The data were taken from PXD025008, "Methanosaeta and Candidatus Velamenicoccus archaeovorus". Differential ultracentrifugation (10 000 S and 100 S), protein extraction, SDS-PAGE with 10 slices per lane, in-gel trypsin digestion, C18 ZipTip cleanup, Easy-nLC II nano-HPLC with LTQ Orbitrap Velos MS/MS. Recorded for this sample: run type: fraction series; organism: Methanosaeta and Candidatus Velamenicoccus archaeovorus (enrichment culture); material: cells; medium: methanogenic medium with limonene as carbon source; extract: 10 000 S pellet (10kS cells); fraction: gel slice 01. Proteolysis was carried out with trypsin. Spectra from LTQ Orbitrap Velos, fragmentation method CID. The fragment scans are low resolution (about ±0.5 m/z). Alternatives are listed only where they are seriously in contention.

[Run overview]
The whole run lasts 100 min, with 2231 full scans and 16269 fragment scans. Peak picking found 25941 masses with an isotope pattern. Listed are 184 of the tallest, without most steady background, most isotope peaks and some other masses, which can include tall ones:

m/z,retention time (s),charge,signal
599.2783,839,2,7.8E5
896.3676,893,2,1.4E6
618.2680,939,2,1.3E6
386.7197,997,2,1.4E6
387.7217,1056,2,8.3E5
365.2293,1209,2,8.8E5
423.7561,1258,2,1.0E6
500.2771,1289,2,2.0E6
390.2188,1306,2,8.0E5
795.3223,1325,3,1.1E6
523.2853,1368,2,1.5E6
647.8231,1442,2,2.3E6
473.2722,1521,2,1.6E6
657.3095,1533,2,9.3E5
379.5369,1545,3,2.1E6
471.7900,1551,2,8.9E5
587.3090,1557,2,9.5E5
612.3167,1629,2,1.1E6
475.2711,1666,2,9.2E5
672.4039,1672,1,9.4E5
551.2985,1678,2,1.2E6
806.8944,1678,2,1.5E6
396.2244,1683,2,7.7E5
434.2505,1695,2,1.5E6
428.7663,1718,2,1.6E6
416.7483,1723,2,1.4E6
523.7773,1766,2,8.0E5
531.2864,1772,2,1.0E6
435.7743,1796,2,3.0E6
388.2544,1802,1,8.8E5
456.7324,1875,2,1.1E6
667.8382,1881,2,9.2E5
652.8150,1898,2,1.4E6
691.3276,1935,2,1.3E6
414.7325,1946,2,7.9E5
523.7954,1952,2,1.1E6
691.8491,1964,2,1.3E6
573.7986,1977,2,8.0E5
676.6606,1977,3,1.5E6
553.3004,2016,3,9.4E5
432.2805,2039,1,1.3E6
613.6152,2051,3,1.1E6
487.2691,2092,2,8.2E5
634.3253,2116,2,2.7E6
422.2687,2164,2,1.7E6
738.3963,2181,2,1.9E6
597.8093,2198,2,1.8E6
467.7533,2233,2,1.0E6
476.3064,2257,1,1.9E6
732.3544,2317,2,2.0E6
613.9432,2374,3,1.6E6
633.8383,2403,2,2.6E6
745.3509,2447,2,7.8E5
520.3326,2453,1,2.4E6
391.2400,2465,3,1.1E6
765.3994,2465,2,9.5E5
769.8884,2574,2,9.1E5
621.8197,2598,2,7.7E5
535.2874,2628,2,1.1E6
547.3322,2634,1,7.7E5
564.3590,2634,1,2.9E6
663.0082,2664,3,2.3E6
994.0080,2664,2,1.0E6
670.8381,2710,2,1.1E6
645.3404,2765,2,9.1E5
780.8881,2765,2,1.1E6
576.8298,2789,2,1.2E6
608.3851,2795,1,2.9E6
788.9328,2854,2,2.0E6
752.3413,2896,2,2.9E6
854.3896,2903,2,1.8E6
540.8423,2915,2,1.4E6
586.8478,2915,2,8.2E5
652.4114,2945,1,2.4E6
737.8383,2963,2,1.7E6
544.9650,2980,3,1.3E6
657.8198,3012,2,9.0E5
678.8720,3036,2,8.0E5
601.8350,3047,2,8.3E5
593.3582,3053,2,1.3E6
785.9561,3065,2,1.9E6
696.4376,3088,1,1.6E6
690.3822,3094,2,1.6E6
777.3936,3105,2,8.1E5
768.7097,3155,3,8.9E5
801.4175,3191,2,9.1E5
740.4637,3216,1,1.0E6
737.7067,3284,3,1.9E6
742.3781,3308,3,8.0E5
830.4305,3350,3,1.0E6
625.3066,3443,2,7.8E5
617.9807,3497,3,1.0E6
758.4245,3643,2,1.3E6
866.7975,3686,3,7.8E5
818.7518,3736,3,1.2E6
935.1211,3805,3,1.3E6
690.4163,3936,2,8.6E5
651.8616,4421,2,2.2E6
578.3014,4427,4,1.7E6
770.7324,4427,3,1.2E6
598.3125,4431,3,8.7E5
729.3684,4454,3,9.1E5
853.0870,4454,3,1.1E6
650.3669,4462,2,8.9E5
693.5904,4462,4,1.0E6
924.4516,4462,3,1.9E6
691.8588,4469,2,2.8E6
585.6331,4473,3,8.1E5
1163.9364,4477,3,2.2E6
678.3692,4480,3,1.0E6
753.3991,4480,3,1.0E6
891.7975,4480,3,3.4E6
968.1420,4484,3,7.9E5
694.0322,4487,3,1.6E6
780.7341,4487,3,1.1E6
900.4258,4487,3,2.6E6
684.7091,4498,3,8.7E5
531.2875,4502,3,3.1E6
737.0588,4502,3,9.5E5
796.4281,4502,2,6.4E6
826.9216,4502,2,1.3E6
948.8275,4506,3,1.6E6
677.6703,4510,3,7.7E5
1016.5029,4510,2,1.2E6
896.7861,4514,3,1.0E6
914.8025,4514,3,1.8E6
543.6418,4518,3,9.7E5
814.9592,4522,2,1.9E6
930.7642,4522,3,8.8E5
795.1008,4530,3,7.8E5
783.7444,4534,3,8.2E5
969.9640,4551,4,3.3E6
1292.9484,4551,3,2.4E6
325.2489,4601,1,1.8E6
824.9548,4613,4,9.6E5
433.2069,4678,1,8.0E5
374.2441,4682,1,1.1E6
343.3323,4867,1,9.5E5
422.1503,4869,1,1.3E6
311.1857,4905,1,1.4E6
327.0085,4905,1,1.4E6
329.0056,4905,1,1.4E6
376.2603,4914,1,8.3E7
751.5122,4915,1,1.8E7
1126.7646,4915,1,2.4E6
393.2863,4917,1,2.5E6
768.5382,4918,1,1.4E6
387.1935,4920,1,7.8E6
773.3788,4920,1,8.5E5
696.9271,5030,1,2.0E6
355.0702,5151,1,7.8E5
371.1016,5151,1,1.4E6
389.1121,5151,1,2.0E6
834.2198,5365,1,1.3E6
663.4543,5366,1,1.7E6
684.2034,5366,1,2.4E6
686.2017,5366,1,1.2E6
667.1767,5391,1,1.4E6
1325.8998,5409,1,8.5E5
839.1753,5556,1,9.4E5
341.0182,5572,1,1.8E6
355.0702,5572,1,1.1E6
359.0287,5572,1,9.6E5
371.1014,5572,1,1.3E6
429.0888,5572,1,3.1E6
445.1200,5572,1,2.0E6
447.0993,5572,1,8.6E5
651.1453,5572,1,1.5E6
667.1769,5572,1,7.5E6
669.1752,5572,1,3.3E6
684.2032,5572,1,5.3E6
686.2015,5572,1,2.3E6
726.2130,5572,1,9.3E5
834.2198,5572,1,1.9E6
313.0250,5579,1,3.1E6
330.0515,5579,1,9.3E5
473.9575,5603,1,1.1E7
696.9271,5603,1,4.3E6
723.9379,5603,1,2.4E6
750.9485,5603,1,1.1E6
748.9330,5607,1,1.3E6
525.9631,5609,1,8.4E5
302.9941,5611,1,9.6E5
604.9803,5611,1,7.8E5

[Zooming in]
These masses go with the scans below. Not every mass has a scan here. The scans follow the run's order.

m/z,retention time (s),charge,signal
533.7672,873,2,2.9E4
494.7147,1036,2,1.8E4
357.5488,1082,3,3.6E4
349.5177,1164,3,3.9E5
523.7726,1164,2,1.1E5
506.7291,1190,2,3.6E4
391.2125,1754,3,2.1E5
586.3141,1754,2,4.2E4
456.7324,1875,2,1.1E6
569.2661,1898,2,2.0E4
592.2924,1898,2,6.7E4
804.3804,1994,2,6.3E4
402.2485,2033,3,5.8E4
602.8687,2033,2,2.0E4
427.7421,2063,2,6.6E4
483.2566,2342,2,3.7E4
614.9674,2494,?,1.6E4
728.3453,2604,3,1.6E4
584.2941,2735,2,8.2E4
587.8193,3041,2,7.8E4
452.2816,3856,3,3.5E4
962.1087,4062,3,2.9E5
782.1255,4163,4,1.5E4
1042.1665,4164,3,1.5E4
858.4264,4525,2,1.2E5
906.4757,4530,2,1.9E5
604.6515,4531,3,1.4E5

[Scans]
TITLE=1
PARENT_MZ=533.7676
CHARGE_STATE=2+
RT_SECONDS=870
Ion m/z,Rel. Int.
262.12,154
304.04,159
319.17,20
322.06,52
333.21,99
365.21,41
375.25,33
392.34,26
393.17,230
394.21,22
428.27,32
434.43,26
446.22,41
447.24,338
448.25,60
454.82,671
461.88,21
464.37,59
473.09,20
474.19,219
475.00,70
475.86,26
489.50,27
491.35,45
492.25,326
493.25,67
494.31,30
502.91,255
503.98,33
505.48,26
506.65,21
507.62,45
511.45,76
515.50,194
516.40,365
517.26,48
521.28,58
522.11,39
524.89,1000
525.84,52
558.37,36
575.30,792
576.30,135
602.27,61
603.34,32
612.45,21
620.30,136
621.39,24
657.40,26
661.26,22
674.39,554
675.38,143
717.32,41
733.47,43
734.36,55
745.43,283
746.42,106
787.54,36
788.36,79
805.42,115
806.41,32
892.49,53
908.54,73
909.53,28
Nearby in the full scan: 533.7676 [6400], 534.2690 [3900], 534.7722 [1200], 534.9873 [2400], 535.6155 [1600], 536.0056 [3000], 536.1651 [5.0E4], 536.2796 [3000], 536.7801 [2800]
Fragment ions: 262.12 -> y2, 304.04 -> b3-H2O, 322.06 -> b3, 333.21 -> y3, 365.21 -> a4, 375.25 -> b4-H2O, 393.17 -> b4, 394.21 -> b4 isotope, 447.24 -> y4, 448.25 -> y4 isotope, 454.82 -> y8 2+, 474.19 -> b5-H2O, 475.00 -> b5-H2O isotope, 492.25 -> b5, 493.25 -> b5 isotope, 524.89 -> precursor-H2O 2+, 558.37 -> y5-NH3, 575.30 -> y5, 576.30 -> y5 isotope, 602.27 -> b6-H2O, 620.30 -> b6, 621.39 -> b6 isotope, 657.40 -> y6-NH3, 674.39 -> y6, 675.38 -> y6 isotope, 717.32 -> b7-NH3, 734.36 -> b7, 745.43 -> y7, 746.42 -> y7 isotope, 788.36 -> b8-NH3, 805.42 -> b8, 806.41 -> b8 isotope, 892.49 -> b9, 908.54 -> y8, 909.53 -> y8 isotope
Leading candidate: GTYAVQNASR - 0.99

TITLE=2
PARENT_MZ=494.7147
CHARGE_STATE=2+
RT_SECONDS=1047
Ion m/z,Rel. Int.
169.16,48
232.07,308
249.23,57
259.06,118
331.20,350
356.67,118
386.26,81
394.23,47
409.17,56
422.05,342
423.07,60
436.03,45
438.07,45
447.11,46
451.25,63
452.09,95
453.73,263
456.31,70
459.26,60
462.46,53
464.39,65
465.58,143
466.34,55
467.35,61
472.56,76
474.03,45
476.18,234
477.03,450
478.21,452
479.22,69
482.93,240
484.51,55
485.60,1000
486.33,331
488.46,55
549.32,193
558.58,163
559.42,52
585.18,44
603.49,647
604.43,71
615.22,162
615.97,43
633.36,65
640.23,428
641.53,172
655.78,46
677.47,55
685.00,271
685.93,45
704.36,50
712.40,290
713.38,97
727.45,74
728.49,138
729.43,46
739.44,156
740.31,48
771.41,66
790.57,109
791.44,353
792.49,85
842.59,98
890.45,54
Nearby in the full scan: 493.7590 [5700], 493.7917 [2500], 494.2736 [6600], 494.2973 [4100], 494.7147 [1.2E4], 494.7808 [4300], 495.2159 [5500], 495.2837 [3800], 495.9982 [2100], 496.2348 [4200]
Fragment ions: 232.07 -> y2, 249.23 -> a2, 259.06 -> b2-H2O, 331.20 -> y3, 356.67 -> y6 2+, 422.05 -> b3-H2O, 423.07 -> b3-H2O isotope, 478.21 -> y4, 479.22 -> y4 isotope, 485.60 -> precursor-H2O 2+, 549.32 -> y5, 640.23 -> b5-H2O, 712.40 -> y6, 713.38 -> y6 isotope
Leading candidate: EM[+15.9949]YAM[+15.9949]VGR - 0.90

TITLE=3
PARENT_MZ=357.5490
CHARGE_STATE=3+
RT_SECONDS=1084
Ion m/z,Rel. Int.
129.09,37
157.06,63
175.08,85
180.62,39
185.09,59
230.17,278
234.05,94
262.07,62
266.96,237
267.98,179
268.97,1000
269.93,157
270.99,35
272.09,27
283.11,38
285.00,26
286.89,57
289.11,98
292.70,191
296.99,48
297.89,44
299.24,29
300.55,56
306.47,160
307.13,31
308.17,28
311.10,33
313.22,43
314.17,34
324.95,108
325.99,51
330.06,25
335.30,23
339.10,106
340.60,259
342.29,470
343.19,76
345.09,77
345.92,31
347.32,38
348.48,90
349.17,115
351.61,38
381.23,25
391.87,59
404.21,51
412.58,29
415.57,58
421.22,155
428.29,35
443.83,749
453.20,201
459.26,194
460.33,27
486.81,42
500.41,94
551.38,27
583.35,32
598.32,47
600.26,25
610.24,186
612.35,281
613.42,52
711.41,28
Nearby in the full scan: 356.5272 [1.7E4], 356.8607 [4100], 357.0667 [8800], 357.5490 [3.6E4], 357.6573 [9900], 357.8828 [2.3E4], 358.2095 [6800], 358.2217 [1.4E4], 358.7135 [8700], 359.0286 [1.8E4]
Fragment ions: 175.08 -> y1, 185.09 -> b2, 230.17 -> y4 2+, 289.11 -> y2, 313.22 -> b3, 342.29 -> y3-H2O, 443.83 -> y8 2+, 459.26 -> y4, 460.33 -> y4 isotope, 500.41 -> y9 2+, 612.35 -> b6, 613.42 -> b6 isotope, 711.41 -> b7
Leading candidate: ALKEGLVANR - 0.99

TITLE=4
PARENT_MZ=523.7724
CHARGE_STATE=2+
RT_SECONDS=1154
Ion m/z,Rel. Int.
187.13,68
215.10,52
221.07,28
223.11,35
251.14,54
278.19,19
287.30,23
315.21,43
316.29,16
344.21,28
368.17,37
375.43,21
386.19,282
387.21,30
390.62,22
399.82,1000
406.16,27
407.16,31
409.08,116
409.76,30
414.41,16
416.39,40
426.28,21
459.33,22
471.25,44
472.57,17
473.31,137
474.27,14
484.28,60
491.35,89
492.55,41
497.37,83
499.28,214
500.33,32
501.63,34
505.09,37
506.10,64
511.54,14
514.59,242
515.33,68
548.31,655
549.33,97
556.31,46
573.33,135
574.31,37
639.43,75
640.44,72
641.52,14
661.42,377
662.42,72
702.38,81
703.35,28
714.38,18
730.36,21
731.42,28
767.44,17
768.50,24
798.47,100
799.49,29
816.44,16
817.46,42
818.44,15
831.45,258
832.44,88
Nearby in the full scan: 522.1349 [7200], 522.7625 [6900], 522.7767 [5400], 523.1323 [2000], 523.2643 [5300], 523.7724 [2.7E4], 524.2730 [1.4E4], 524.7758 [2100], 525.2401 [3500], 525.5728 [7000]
Fragment ions: 221.07 -> a2, 315.21 -> y3-H2O, 368.17 -> b3-H2O, 386.19 -> b3, 387.21 -> b3 isotope, 399.82 -> y8 2+, 471.25 -> a4, 473.31 -> y5-H2O or y9 2+, 491.35 -> y5, 499.28 -> b4, 500.33 -> b4 isotope, 514.59 -> precursor-H2O 2+, 548.31 -> y6, 549.33 -> y6 isotope, 556.31 -> b5, 661.42 -> y7, 662.42 -> y7 isotope, 714.38 -> b7, 767.44 -> b8-H2O, 798.47 -> y8, 799.49 -> y8 isotope
Leading candidate: TFHIGGTASR - 0.99

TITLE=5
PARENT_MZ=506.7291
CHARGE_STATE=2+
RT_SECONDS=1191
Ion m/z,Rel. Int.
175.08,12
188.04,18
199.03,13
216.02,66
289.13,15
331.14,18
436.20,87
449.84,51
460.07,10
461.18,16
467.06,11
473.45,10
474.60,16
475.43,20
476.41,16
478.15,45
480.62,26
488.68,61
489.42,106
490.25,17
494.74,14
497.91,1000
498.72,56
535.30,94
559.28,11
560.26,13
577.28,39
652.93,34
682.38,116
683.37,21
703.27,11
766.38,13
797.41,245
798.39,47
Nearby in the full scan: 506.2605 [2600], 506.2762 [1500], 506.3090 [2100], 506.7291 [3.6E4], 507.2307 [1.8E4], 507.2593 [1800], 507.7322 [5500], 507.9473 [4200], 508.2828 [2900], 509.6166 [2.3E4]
Fragment ions: 216.02 -> b2, 289.13 -> y2, 436.20 -> y3, 449.84 -> y7 2+, 478.15 -> b4, 497.91 -> precursor-H2O 2+, 535.30 -> y4, 577.28 -> b5, 682.38 -> y5, 683.37 -> y5 isotope, 797.41 -> y6, 798.39 -> y6 isotope
Leading candidate: NTDFVM[+15.9949]NR - 0.99

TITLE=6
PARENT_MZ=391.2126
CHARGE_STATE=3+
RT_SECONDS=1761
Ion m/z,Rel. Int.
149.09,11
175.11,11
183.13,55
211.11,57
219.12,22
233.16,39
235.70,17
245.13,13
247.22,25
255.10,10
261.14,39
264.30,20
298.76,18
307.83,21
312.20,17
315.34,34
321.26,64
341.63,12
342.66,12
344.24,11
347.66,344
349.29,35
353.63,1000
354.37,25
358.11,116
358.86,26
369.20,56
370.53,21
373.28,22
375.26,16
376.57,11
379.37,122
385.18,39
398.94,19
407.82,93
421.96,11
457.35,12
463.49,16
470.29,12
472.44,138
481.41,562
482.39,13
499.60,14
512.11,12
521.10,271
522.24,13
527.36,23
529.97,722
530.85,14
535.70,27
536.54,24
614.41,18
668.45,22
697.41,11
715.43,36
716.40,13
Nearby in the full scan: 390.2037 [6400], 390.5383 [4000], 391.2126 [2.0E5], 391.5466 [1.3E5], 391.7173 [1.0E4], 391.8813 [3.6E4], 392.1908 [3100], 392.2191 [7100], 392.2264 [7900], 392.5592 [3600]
Fragment ions: 183.13 -> a2, 211.11 -> b2, 264.30 -> y5 2+, 307.83 -> y6 2+, 353.63 -> y10 3+, 358.11 -> b3 or y7 2+, 369.20 -> y3, 407.82 -> y8 2+, 472.44 -> y9-H2O 2+, 481.41 -> y9 2+, 521.10 -> y10-H2O 2+ or y10-NH3 2+, 527.36 -> y5, 529.97 -> y10 2+, 715.43 -> y7, 716.40 -> y7 isotope
Leading candidate: LPFVTSGTGHR - 0.99

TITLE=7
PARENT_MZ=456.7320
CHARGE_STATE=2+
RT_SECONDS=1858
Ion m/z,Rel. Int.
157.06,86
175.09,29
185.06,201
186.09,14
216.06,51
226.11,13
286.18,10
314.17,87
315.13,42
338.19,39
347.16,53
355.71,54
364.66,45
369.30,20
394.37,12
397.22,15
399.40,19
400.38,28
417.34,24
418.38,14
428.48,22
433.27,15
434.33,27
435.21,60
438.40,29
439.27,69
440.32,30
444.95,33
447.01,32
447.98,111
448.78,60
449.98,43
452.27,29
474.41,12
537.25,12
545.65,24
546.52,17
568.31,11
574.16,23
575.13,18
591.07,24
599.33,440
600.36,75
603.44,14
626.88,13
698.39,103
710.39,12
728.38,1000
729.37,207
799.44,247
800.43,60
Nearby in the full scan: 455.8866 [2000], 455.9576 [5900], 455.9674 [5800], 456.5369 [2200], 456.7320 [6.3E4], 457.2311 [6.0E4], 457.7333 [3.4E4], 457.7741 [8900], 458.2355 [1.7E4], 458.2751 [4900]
Fragment ions: 157.06 -> a2 or y1-H2O, 175.09 -> y1, 185.06 -> b2, 314.17 -> b3, 338.19 -> y2, 364.66 -> y5 2+, 400.38 -> y6 2+, 435.21 -> y3-NH3, 447.98 -> precursor-H2O 2+, 452.27 -> y3, 599.33 -> y4, 600.36 -> y4 isotope, 728.38 -> y5, 729.37 -> y5 isotope, 799.44 -> y6, 800.43 -> y6 isotope
Leading candidate: IAEFNYR - 0.99

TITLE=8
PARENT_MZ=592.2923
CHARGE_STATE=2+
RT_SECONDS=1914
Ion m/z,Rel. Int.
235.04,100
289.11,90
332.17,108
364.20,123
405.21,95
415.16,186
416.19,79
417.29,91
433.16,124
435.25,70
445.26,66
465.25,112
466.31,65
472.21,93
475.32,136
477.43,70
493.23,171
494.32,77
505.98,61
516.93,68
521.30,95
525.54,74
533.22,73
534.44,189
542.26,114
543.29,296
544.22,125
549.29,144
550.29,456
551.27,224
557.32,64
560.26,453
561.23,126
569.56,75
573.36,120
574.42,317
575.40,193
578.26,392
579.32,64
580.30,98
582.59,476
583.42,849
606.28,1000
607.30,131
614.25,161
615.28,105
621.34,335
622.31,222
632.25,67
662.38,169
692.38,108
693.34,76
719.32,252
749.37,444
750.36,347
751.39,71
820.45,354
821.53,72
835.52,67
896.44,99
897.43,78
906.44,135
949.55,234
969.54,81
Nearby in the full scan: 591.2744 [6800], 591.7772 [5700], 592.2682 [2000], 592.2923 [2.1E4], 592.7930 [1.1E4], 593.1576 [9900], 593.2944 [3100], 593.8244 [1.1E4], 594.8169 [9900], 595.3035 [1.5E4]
Fragment ions: 235.04 -> b2, 364.20 -> b3, 417.29 -> y3-H2O, 435.25 -> y3, 465.25 -> b4, 475.32 -> y8 2+, 549.29 -> y4, 560.26 -> b5-H2O, 561.23 -> b5-H2O isotope, 578.26 -> b5, 579.32 -> b5 isotope, 583.42 -> precursor-H2O 2+, 606.28 -> y5, 607.30 -> y5 isotope, 719.32 -> y6, 749.37 -> b7, 820.45 -> y7, 821.53 -> y7 isotope, 896.44 -> b8, 949.55 -> y8
Leading candidate: YAETLGNM[+15.9949]LR - 0.99

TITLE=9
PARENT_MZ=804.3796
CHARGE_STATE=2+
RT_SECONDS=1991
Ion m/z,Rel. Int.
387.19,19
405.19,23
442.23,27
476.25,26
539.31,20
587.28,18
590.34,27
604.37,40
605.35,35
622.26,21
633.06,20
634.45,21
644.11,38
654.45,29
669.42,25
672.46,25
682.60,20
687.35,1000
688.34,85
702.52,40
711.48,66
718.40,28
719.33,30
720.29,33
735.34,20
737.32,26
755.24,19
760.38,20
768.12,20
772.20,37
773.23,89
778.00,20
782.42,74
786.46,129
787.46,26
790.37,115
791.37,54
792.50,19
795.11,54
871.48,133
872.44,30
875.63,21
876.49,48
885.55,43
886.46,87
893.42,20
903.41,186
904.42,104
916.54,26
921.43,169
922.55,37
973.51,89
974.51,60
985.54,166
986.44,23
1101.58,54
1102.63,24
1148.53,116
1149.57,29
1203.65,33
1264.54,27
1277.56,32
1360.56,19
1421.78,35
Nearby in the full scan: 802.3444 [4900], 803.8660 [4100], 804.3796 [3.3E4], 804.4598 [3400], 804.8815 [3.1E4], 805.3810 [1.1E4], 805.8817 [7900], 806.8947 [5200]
Fragment ions: 387.19 -> y3-H2O, 405.19 -> y3, 442.23 -> b5-H2O, 476.25 -> y4, 590.34 -> y5, 669.42 -> y6-H2O, 687.35 -> y6, 688.34 -> y6 isotope, 711.48 -> y13 2+, 719.33 -> b7-H2O, 720.29 -> b7-NH3, 737.32 -> b7, 782.42 -> y7-H2O, 790.37 -> b8-H2O, 871.48 -> y8, 872.44 -> y8 isotope, 893.42 -> a9, 903.41 -> b9-H2O, 921.43 -> b9, 922.55 -> b9 isotope, 985.54 -> y9, 986.44 -> y9 isotope, 1148.53 -> y10, 1149.57 -> y10 isotope, 1203.65 -> b12, 1277.56 -> y11, 1421.78 -> y13
Leading candidate: SVGSEYNALPNAEEK - 0.99

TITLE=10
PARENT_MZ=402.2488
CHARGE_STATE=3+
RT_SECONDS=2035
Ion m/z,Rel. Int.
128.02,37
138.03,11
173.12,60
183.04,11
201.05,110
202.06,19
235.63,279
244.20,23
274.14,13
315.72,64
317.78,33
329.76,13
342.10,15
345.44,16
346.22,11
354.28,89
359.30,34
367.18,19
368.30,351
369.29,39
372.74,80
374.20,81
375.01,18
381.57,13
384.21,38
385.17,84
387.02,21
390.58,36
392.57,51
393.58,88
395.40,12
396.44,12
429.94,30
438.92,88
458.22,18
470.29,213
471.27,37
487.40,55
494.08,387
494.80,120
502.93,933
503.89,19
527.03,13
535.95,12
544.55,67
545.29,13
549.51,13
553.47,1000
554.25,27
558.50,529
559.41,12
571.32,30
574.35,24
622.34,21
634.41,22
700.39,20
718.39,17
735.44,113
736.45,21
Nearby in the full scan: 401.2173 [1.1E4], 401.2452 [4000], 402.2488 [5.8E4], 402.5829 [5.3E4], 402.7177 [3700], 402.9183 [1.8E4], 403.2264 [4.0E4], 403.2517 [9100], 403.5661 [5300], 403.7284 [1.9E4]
Fragment ions: 173.12 -> a2, 201.05 -> b2, 317.78 -> y5 2+, 374.20 -> y3, 375.01 -> y3 isotope, 438.92 -> y7 2+, 470.29 -> y4-NH3, 471.27 -> y4-NH3 isotope, 487.40 -> y4, 502.93 -> y8 2+, 553.47 -> y9 2+, 571.32 -> b5, 634.41 -> y5, 700.39 -> b6-H2O
Leading candidate: VTQELFIVKK - 0.99

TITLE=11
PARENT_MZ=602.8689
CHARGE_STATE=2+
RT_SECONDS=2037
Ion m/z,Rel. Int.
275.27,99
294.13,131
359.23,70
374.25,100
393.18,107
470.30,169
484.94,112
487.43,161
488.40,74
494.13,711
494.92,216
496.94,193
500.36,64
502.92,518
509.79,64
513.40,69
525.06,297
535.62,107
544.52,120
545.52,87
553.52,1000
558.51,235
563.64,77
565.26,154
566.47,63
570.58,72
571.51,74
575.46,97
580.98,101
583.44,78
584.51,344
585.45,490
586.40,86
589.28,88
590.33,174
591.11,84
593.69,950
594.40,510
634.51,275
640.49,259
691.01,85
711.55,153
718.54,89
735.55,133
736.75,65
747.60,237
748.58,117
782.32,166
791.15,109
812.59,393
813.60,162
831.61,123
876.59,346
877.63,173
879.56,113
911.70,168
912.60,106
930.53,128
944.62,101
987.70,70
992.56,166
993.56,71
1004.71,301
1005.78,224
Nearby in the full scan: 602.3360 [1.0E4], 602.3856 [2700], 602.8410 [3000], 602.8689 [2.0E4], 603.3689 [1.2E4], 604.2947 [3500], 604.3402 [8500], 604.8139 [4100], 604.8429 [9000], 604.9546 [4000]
The same neutral mass as scan 10, in a different charge state and at about the same time. Shared peaks include scan 10's b5, y3, y4, y5, y8 2+ and y9 2+.
Fragment ions: 275.27 -> y2, 374.25 -> y3, 470.30 -> y4-NH3, 487.43 -> y4, 502.92 -> y8 2+, 553.52 -> y9 2+, 571.51 -> b5, 593.69 -> precursor-H2O 2+, 634.51 -> y5, 718.54 -> b6, 747.60 -> y6, 748.58 -> y6 isotope, 831.61 -> b7, 876.59 -> y7, 877.63 -> y7 isotope, 930.53 -> b8, 987.70 -> y8-NH3, 1004.71 -> y8, 1005.78 -> y8 isotope
Leading candidate: VTQELFIVKK - 0.99

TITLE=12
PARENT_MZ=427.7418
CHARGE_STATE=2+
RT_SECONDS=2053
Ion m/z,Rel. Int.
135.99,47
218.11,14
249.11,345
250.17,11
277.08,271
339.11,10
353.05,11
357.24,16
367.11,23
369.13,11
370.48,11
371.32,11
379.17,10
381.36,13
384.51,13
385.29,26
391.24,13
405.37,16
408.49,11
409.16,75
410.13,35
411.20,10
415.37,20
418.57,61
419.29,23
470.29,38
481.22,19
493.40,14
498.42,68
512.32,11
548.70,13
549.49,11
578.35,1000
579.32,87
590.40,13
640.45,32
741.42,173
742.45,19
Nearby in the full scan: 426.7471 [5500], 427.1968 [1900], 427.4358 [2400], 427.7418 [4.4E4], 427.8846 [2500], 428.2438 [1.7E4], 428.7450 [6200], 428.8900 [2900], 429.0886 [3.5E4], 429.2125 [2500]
Fragment ions: 135.99 -> Y immonium, 249.11 -> a2, 277.08 -> b2, 578.35 -> y5, 579.32 -> y5 isotope, 741.42 -> y6, 742.45 -> y6 isotope
Leading candidate: IYFNVAK - 0.25; or none of these - 0.75

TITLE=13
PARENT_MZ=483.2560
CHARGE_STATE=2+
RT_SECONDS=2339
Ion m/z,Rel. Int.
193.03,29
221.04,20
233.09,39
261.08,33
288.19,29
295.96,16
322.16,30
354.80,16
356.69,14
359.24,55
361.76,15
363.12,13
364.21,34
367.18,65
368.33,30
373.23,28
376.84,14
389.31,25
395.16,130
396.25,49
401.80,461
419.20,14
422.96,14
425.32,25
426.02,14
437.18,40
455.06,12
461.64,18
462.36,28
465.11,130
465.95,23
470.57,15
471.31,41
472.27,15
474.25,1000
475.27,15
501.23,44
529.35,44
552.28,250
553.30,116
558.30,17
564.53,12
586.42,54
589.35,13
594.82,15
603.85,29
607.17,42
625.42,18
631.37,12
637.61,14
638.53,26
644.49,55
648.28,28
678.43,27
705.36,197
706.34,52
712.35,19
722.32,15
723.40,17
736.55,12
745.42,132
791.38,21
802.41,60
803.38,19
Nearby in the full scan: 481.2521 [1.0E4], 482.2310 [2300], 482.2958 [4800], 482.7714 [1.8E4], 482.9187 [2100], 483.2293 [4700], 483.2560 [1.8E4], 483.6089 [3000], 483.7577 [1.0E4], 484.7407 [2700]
Fragment ions: 193.03 -> a2, 221.04 -> b2, 288.19 -> y2, 322.16 -> b3, 359.24 -> y3, 373.23 -> y7 2+, 437.18 -> b4, 474.25 -> precursor-H2O 2+, 529.35 -> y5, 644.49 -> y6, 678.43 -> b7, 745.42 -> y7, 791.38 -> b8
Leading candidate: GYTDGLALR - 0.99

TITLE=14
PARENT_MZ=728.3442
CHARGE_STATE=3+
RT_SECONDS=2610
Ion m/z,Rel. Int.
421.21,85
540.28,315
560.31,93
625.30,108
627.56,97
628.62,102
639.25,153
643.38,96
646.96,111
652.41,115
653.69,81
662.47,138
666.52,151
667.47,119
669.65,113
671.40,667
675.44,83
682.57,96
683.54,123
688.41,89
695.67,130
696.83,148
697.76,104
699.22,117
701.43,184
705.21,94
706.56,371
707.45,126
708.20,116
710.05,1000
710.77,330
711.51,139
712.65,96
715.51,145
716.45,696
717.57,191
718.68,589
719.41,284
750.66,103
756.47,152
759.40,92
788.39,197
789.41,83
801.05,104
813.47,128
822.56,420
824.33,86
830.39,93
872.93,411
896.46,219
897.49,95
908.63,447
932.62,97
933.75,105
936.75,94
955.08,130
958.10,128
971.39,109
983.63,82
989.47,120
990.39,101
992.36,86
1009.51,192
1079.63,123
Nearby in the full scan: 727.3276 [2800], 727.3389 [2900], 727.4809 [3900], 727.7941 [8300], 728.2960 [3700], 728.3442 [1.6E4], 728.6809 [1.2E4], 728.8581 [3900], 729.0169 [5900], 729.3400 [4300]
Fragment ions: none made
Leading candidate: no confident match

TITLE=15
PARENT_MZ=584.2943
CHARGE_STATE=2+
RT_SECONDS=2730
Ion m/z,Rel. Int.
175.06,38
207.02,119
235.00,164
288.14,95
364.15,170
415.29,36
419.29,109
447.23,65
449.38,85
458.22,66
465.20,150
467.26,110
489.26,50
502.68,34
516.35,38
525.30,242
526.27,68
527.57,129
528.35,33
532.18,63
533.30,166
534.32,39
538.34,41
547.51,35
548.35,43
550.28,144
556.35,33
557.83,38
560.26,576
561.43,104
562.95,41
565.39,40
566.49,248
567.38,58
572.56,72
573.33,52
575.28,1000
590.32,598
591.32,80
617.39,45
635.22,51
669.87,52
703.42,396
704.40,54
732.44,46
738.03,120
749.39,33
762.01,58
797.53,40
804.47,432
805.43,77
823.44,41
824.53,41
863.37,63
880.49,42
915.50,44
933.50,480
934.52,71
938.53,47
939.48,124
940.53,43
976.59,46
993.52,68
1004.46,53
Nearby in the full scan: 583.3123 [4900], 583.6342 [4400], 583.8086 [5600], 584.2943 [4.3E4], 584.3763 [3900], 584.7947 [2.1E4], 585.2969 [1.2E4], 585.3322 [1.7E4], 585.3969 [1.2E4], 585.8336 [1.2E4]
Relative to scan 8, the neutral mass is about 16.00 Da lighter. The peaks in common include scan 8's b2, b3, b4 and b7. Moved by the same mass: scan 8's b8 to 880.49, y3 to 419.29, y4 to 533.30, y5 to 590.32, y6 to 703.42.
Fragment ions: 175.06 -> y1, 207.02 -> a2, 235.00 -> b2, 288.14 -> y2, 364.15 -> b3, 419.29 -> y3, 447.23 -> b4-H2O, 465.20 -> b4, 467.26 -> y8 2+, 516.35 -> y4-NH3, 533.30 -> y4, 534.32 -> y4 isotope, 550.28 -> a5, 560.26 -> b5-H2O, 561.43 -> b5-H2O isotope, 575.28 -> precursor-H2O 2+, 590.32 -> y5, 591.32 -> y5 isotope, 617.39 -> b6-H2O, 635.22 -> b6, 703.42 -> y6, 704.40 -> y6 isotope, 749.39 -> b7, 804.47 -> y7, 805.43 -> y7 isotope, 863.37 -> b8-NH3, 880.49 -> b8, 915.50 -> y8-H2O, 933.50 -> y8, 934.52 -> y8 isotope, 993.52 -> b9, 1004.46 -> y9
Leading candidate: YAETLGNMLR - 0.99

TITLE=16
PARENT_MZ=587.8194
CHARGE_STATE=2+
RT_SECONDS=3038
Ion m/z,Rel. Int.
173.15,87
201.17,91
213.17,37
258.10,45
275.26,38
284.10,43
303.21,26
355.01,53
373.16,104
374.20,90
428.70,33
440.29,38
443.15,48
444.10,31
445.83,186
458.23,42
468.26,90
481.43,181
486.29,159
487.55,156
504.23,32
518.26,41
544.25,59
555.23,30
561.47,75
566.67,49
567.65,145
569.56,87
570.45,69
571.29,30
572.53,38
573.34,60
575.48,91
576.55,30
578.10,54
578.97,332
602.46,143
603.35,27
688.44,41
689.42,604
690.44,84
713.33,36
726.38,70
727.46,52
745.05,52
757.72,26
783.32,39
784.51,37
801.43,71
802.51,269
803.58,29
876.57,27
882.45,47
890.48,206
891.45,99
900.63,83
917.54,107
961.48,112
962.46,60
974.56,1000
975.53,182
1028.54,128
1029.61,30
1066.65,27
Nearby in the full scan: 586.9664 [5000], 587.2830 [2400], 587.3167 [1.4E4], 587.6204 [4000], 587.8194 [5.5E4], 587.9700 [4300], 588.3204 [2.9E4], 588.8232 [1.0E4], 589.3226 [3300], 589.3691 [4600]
Fragment ions: 173.15 -> a2, 201.17 -> b2, 275.26 -> y2, 373.16 -> b4, 468.26 -> b5-H2O, 486.29 -> b5, 487.55 -> y4 or y9 2+, 555.23 -> b6-H2O, 573.34 -> b6, 578.97 -> precursor-H2O 2+, 602.46 -> y5, 603.35 -> y5 isotope, 688.44 -> b7, 689.42 -> y6, 690.44 -> y6 isotope, 801.43 -> b8, 802.51 -> y7, 803.58 -> y7 isotope, 882.45 -> b9-H2O, 900.63 -> b9, 917.54 -> y8, 974.56 -> y9, 975.53 -> y9 isotope, 1028.54 -> b10, 1029.61 -> b10 isotope
Leading candidate: SLGDLSDIVQK - 0.99

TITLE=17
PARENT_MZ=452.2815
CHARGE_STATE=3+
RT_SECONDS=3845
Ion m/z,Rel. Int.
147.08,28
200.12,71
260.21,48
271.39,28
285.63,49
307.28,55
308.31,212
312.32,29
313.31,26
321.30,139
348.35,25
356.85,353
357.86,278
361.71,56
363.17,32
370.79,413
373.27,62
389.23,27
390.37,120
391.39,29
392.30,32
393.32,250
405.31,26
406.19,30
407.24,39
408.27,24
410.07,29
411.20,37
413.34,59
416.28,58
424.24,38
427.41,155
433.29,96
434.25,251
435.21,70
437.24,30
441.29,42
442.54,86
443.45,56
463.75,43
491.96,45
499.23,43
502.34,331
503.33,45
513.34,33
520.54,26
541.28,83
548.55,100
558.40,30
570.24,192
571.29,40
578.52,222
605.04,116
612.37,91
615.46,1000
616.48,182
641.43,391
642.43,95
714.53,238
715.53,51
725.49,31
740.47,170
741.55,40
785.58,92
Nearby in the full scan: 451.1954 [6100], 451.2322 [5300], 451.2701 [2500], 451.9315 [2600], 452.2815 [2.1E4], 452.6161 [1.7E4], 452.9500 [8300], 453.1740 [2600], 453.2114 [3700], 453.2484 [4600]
Fragment ions: 147.08 -> y1, 200.12 -> b2, 260.21 -> y2, 308.31 -> y5 2+, 321.30 -> b7 2+, 370.79 -> b8 2+, 373.27 -> y3, 393.32 -> y7 2+, 427.41 -> b9 2+, 441.29 -> b5, 491.96 -> b10 2+, 502.34 -> y4, 503.33 -> y4 isotope, 548.55 -> b11 2+, 578.52 -> y11 2+, 605.04 -> b12 2+, 615.46 -> y5, 616.48 -> y5 isotope, 641.43 -> b7, 714.53 -> y6, 715.53 -> y6 isotope, 740.47 -> b8, 741.55 -> b8 isotope, 785.58 -> y7
Leading candidate: AKIGAEAVLELLK - 0.99

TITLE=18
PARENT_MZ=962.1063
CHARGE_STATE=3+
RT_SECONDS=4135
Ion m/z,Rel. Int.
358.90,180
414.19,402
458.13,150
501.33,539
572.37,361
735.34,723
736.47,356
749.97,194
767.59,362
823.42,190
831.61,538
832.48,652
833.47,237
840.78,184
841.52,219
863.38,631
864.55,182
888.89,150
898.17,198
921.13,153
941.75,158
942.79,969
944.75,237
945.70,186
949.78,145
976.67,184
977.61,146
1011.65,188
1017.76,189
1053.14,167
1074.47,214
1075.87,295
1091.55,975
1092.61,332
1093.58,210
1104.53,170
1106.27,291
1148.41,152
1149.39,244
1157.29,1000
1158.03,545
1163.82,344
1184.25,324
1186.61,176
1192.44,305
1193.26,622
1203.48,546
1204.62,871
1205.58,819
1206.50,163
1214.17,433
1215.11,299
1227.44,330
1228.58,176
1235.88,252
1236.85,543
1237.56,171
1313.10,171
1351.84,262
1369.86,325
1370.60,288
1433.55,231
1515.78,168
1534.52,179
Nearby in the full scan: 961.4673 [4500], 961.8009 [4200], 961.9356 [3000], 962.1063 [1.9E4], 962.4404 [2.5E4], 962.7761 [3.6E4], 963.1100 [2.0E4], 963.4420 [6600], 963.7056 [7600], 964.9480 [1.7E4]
Fragment ions: none made
Leading candidate: no confident match

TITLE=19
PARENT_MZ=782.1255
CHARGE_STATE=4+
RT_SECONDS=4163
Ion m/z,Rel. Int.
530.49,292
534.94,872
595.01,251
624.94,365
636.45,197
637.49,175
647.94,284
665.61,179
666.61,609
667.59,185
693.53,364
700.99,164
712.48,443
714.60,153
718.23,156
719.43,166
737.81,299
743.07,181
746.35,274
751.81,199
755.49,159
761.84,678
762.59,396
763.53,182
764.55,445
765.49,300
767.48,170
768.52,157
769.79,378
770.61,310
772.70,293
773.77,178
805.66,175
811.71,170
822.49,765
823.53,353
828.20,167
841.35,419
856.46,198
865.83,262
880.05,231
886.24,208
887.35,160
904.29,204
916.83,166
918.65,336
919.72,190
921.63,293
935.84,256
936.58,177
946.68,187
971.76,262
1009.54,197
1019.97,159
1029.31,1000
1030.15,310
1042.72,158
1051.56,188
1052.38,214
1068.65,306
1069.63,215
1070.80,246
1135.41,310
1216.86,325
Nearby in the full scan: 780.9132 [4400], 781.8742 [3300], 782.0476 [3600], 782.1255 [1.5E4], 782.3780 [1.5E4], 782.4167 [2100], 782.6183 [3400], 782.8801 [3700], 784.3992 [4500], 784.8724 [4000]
Fragment ions: 530.49 -> y4, 534.94 -> y8 2+, 693.53 -> y5, 769.79 -> b13 2+, 856.46 -> y6, 918.65 -> y15 2+, 971.76 -> b17 2+ or y7, 1029.31 -> b18 2+, 1068.65 -> y8, 1069.63 -> y8 isotope, 1135.41 -> b20 2+, 1216.86 -> b21 2+
Leading candidate: TTYKLDIDNPQTM[+15.9949]GYLADPDYYLEIR as its M+1 isotope - 0.75; or TTYKLDIDN[+0.9840]PQTM[+15.9949]GYLADPDYYLEIR - 0.10; or none of these - 0.15

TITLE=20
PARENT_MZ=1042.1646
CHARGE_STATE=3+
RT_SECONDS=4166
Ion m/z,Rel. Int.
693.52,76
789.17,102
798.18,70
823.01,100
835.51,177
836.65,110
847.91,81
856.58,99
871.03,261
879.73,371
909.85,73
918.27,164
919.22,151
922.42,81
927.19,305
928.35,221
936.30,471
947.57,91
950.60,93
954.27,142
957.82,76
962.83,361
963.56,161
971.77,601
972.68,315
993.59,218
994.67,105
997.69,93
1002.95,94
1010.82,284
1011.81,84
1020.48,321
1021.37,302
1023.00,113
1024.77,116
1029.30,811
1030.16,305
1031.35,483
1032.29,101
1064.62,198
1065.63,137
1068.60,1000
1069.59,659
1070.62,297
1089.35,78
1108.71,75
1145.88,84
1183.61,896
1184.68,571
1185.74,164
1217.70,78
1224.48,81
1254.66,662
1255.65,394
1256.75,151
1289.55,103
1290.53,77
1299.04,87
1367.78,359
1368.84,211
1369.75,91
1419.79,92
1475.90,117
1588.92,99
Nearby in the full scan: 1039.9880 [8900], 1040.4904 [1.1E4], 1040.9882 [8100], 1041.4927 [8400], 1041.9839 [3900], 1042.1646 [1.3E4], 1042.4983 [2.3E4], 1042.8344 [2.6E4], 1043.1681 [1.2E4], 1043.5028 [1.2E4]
Fragment ions: 693.52 -> y5, 789.17 -> b14-H2O 2+, 798.18 -> b14 2+, 835.51 -> b7, 836.65 -> b7 isotope, 856.58 -> y6, 879.73 -> b15 2+, 927.19 -> b16-H2O 2+, 936.30 -> b16 2+, 950.60 -> b8, 971.77 -> b17 2+, 1029.30 -> b18 2+, 1031.35 -> y17 2+, 1064.62 -> b9, 1065.63 -> b9 isotope, 1068.60 -> y8, 1069.59 -> y8 isotope, 1145.88 -> y19 2+, 1183.61 -> y9, 1184.68 -> y9 isotope, 1254.66 -> y10, 1255.65 -> y10 isotope, 1367.78 -> y11, 1368.84 -> y11 isotope, 1475.90 -> b25 2+
Leading candidate: TTYKLDIDNPQTM[+15.9949]GYLADPDYYLEIR - 0.99

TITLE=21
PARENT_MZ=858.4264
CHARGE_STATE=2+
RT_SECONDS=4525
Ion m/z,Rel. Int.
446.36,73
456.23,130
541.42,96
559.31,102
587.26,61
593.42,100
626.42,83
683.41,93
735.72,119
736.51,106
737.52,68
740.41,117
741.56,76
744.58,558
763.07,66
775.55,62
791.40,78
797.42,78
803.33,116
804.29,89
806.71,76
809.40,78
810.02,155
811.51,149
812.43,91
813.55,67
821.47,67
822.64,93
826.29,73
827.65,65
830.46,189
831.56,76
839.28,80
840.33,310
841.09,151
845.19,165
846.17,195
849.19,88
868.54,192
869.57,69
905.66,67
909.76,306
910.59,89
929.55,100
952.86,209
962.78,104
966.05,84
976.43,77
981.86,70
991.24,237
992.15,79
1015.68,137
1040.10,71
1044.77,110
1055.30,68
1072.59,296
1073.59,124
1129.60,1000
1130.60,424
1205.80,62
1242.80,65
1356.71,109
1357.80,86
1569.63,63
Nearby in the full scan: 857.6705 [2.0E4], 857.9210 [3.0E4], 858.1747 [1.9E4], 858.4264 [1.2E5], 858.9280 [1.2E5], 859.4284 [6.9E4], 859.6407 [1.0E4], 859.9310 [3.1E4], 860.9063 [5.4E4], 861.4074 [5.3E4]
Fragment ions: 446.36 -> y4, 456.23 -> b5-H2O, 559.31 -> a6, 587.26 -> b6, 593.42 -> y5, 626.42 -> b7-H2O, 683.41 -> b8-H2O, 740.41 -> y6, 744.58 -> y15 2+, 811.51 -> y7, 812.43 -> y7 isotope, 830.46 -> b9-H2O, 831.56 -> b9-H2O isotope, 868.54 -> y8, 869.57 -> y8 isotope, 976.43 -> b11, 1015.68 -> y9, 1072.59 -> y10, 1073.59 -> y10 isotope, 1129.60 -> y11, 1130.60 -> y11 isotope, 1242.80 -> y12, 1356.71 -> y14, 1357.80 -> y14 isotope, 1569.63 -> b16
Leading candidate: EVMGGIGGFGAFFDLAK - 0.99

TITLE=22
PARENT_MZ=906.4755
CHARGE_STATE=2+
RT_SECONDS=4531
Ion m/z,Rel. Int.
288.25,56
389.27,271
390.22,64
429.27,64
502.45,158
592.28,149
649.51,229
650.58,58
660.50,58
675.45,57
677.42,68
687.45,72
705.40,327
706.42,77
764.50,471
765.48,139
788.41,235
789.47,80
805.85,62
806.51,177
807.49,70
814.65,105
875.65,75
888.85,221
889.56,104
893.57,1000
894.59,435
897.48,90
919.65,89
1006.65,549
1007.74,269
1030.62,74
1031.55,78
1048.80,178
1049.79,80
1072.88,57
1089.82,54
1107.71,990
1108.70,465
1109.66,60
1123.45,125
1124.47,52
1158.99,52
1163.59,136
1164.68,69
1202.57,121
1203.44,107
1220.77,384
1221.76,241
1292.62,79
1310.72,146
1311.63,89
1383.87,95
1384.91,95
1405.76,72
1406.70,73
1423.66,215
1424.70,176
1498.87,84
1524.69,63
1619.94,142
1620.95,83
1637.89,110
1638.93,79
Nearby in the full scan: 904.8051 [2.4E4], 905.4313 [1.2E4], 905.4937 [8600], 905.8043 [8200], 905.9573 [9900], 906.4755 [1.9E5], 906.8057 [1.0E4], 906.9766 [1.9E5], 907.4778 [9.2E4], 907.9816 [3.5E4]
Fragment ions: 288.25 -> y2, 389.27 -> y3, 390.22 -> y3 isotope, 429.27 -> b4, 502.45 -> y4, 592.28 -> b5, 649.51 -> y5, 650.58 -> y5 isotope, 677.42 -> a6, 687.45 -> b6-H2O, 705.40 -> b6, 706.42 -> b6 isotope, 764.50 -> y6, 765.48 -> y6 isotope, 788.41 -> b7-H2O, 806.51 -> b7, 807.49 -> b7 isotope, 814.65 -> y13 2+, 875.65 -> y7-H2O, 893.57 -> y7, 894.59 -> y7 isotope, 897.48 -> precursor-H2O 2+, 919.65 -> b8, 1006.65 -> y8, 1007.74 -> y8 isotope, 1030.62 -> b9-H2O, 1031.55 -> b9-NH3, 1089.82 -> y9-H2O, 1107.71 -> y9, 1108.70 -> y9 isotope, 1163.59 -> b10, 1164.68 -> b10 isotope, 1220.77 -> y10, 1221.76 -> y10 isotope, 1292.62 -> b11-H2O, 1310.72 -> b11, 1311.63 -> b11 isotope, 1383.87 -> y11, 1384.91 -> y11 isotope, 1405.76 -> b12-H2O, 1423.66 -> b12, 1424.70 -> b12 isotope, 1498.87 -> y12, 1524.69 -> b13, 1619.94 -> b14-H2O, 1620.95 -> b14-H2O isotope, 1637.89 -> b14, 1638.93 -> b14 isotope
Leading candidate: LAEDYLTLEDFLTIR - 0.99

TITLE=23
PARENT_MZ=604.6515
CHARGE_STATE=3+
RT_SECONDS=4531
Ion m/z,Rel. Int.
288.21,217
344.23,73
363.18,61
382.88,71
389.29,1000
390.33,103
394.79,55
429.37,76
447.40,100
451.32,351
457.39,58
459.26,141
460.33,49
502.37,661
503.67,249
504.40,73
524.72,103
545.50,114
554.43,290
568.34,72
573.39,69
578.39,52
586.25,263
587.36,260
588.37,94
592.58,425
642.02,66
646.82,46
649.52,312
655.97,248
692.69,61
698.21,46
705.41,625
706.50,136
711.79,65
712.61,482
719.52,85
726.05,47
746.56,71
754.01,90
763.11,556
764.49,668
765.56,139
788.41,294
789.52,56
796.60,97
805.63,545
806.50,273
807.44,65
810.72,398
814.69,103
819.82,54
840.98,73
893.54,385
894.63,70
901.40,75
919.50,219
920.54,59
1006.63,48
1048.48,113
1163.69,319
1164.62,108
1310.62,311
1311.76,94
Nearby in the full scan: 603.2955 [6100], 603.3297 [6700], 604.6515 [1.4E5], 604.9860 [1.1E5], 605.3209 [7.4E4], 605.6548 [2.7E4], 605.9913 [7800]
The same neutral mass as scan 22, in a different charge state and at about the same time. Shared peaks include that scan's y2, y3, y4, y5, y6, y7, y8 and y13 2+.
Fragment ions: 288.21 -> y2, 382.88 -> y6 2+, 389.29 -> y3, 390.33 -> y3 isotope, 394.79 -> b7-H2O 2+, 429.37 -> b4, 447.40 -> y7 2+, 451.32 -> b8-H2O 2+, 502.37 -> y4, 503.67 -> y8 2+, 524.72 -> b9 2+, 545.50 -> y9-H2O 2+, 554.43 -> y9 2+, 573.39 -> b10-H2O 2+, 646.82 -> b11-H2O 2+, 649.52 -> y5, 655.97 -> b11 2+, 692.69 -> y11 2+, 705.41 -> b6, 706.50 -> b6 isotope, 712.61 -> b12 2+, 746.56 -> y6-H2O, 754.01 -> b13-H2O 2+, 763.11 -> b13 2+, 764.49 -> y6, 765.56 -> y6 isotope, 788.41 -> b7-H2O, 789.52 -> b7-H2O isotope, 805.63 -> y13-H2O 2+, 810.72 -> b14-H2O 2+, 814.69 -> y13 2+, 840.98 -> y14-H2O 2+, 893.54 -> y7, 894.63 -> y7 isotope, 919.50 -> b8, 920.54 -> b8 isotope, 1006.63 -> y8, 1048.48 -> b9, 1163.69 -> b10, 1164.62 -> b10 isotope, 1310.62 -> b11, 1311.76 -> b11 isotope
Leading candidate: LAEDYLTLEDFLTIR - 0.99

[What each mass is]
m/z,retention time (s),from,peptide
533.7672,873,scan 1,GTYAVQNASR
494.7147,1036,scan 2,EM[+15.9949]YAM[+15.9949]VGR
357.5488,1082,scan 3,ALKEGLVANR
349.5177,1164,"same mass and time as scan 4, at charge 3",TFHIGGTASR
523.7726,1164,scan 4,TFHIGGTASR
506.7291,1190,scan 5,NTDFVM[+15.9949]NR
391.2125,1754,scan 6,LPFVTSGTGHR
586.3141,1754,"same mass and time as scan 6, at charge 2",LPFVTSGTGHR
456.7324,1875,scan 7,IAEFNYR
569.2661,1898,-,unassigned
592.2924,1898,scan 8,YAETLGNM[+15.9949]LR
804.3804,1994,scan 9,SVGSEYNALPNAEEK
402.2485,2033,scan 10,VTQELFIVKK
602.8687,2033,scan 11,VTQELFIVKK
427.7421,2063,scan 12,IYFNVAK (only a guess)
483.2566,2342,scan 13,GYTDGLALR
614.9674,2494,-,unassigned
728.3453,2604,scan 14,unassigned
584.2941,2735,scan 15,YAETLGNMLR
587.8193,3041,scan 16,SLGDLSDIVQK
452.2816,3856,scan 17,AKIGAEAVLELLK
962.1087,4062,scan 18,unassigned
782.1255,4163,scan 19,TTYKLDIDNPQTM[+15.9949]GYLADPDYYLEIR as its M+1 isotope (uncertain)
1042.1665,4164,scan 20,TTYKLDIDNPQTM[+15.9949]GYLADPDYYLEIR
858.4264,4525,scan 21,EVMGGIGGFGAFFDLAK
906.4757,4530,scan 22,LAEDYLTLEDFLTIR
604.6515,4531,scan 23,LAEDYLTLEDFLTIR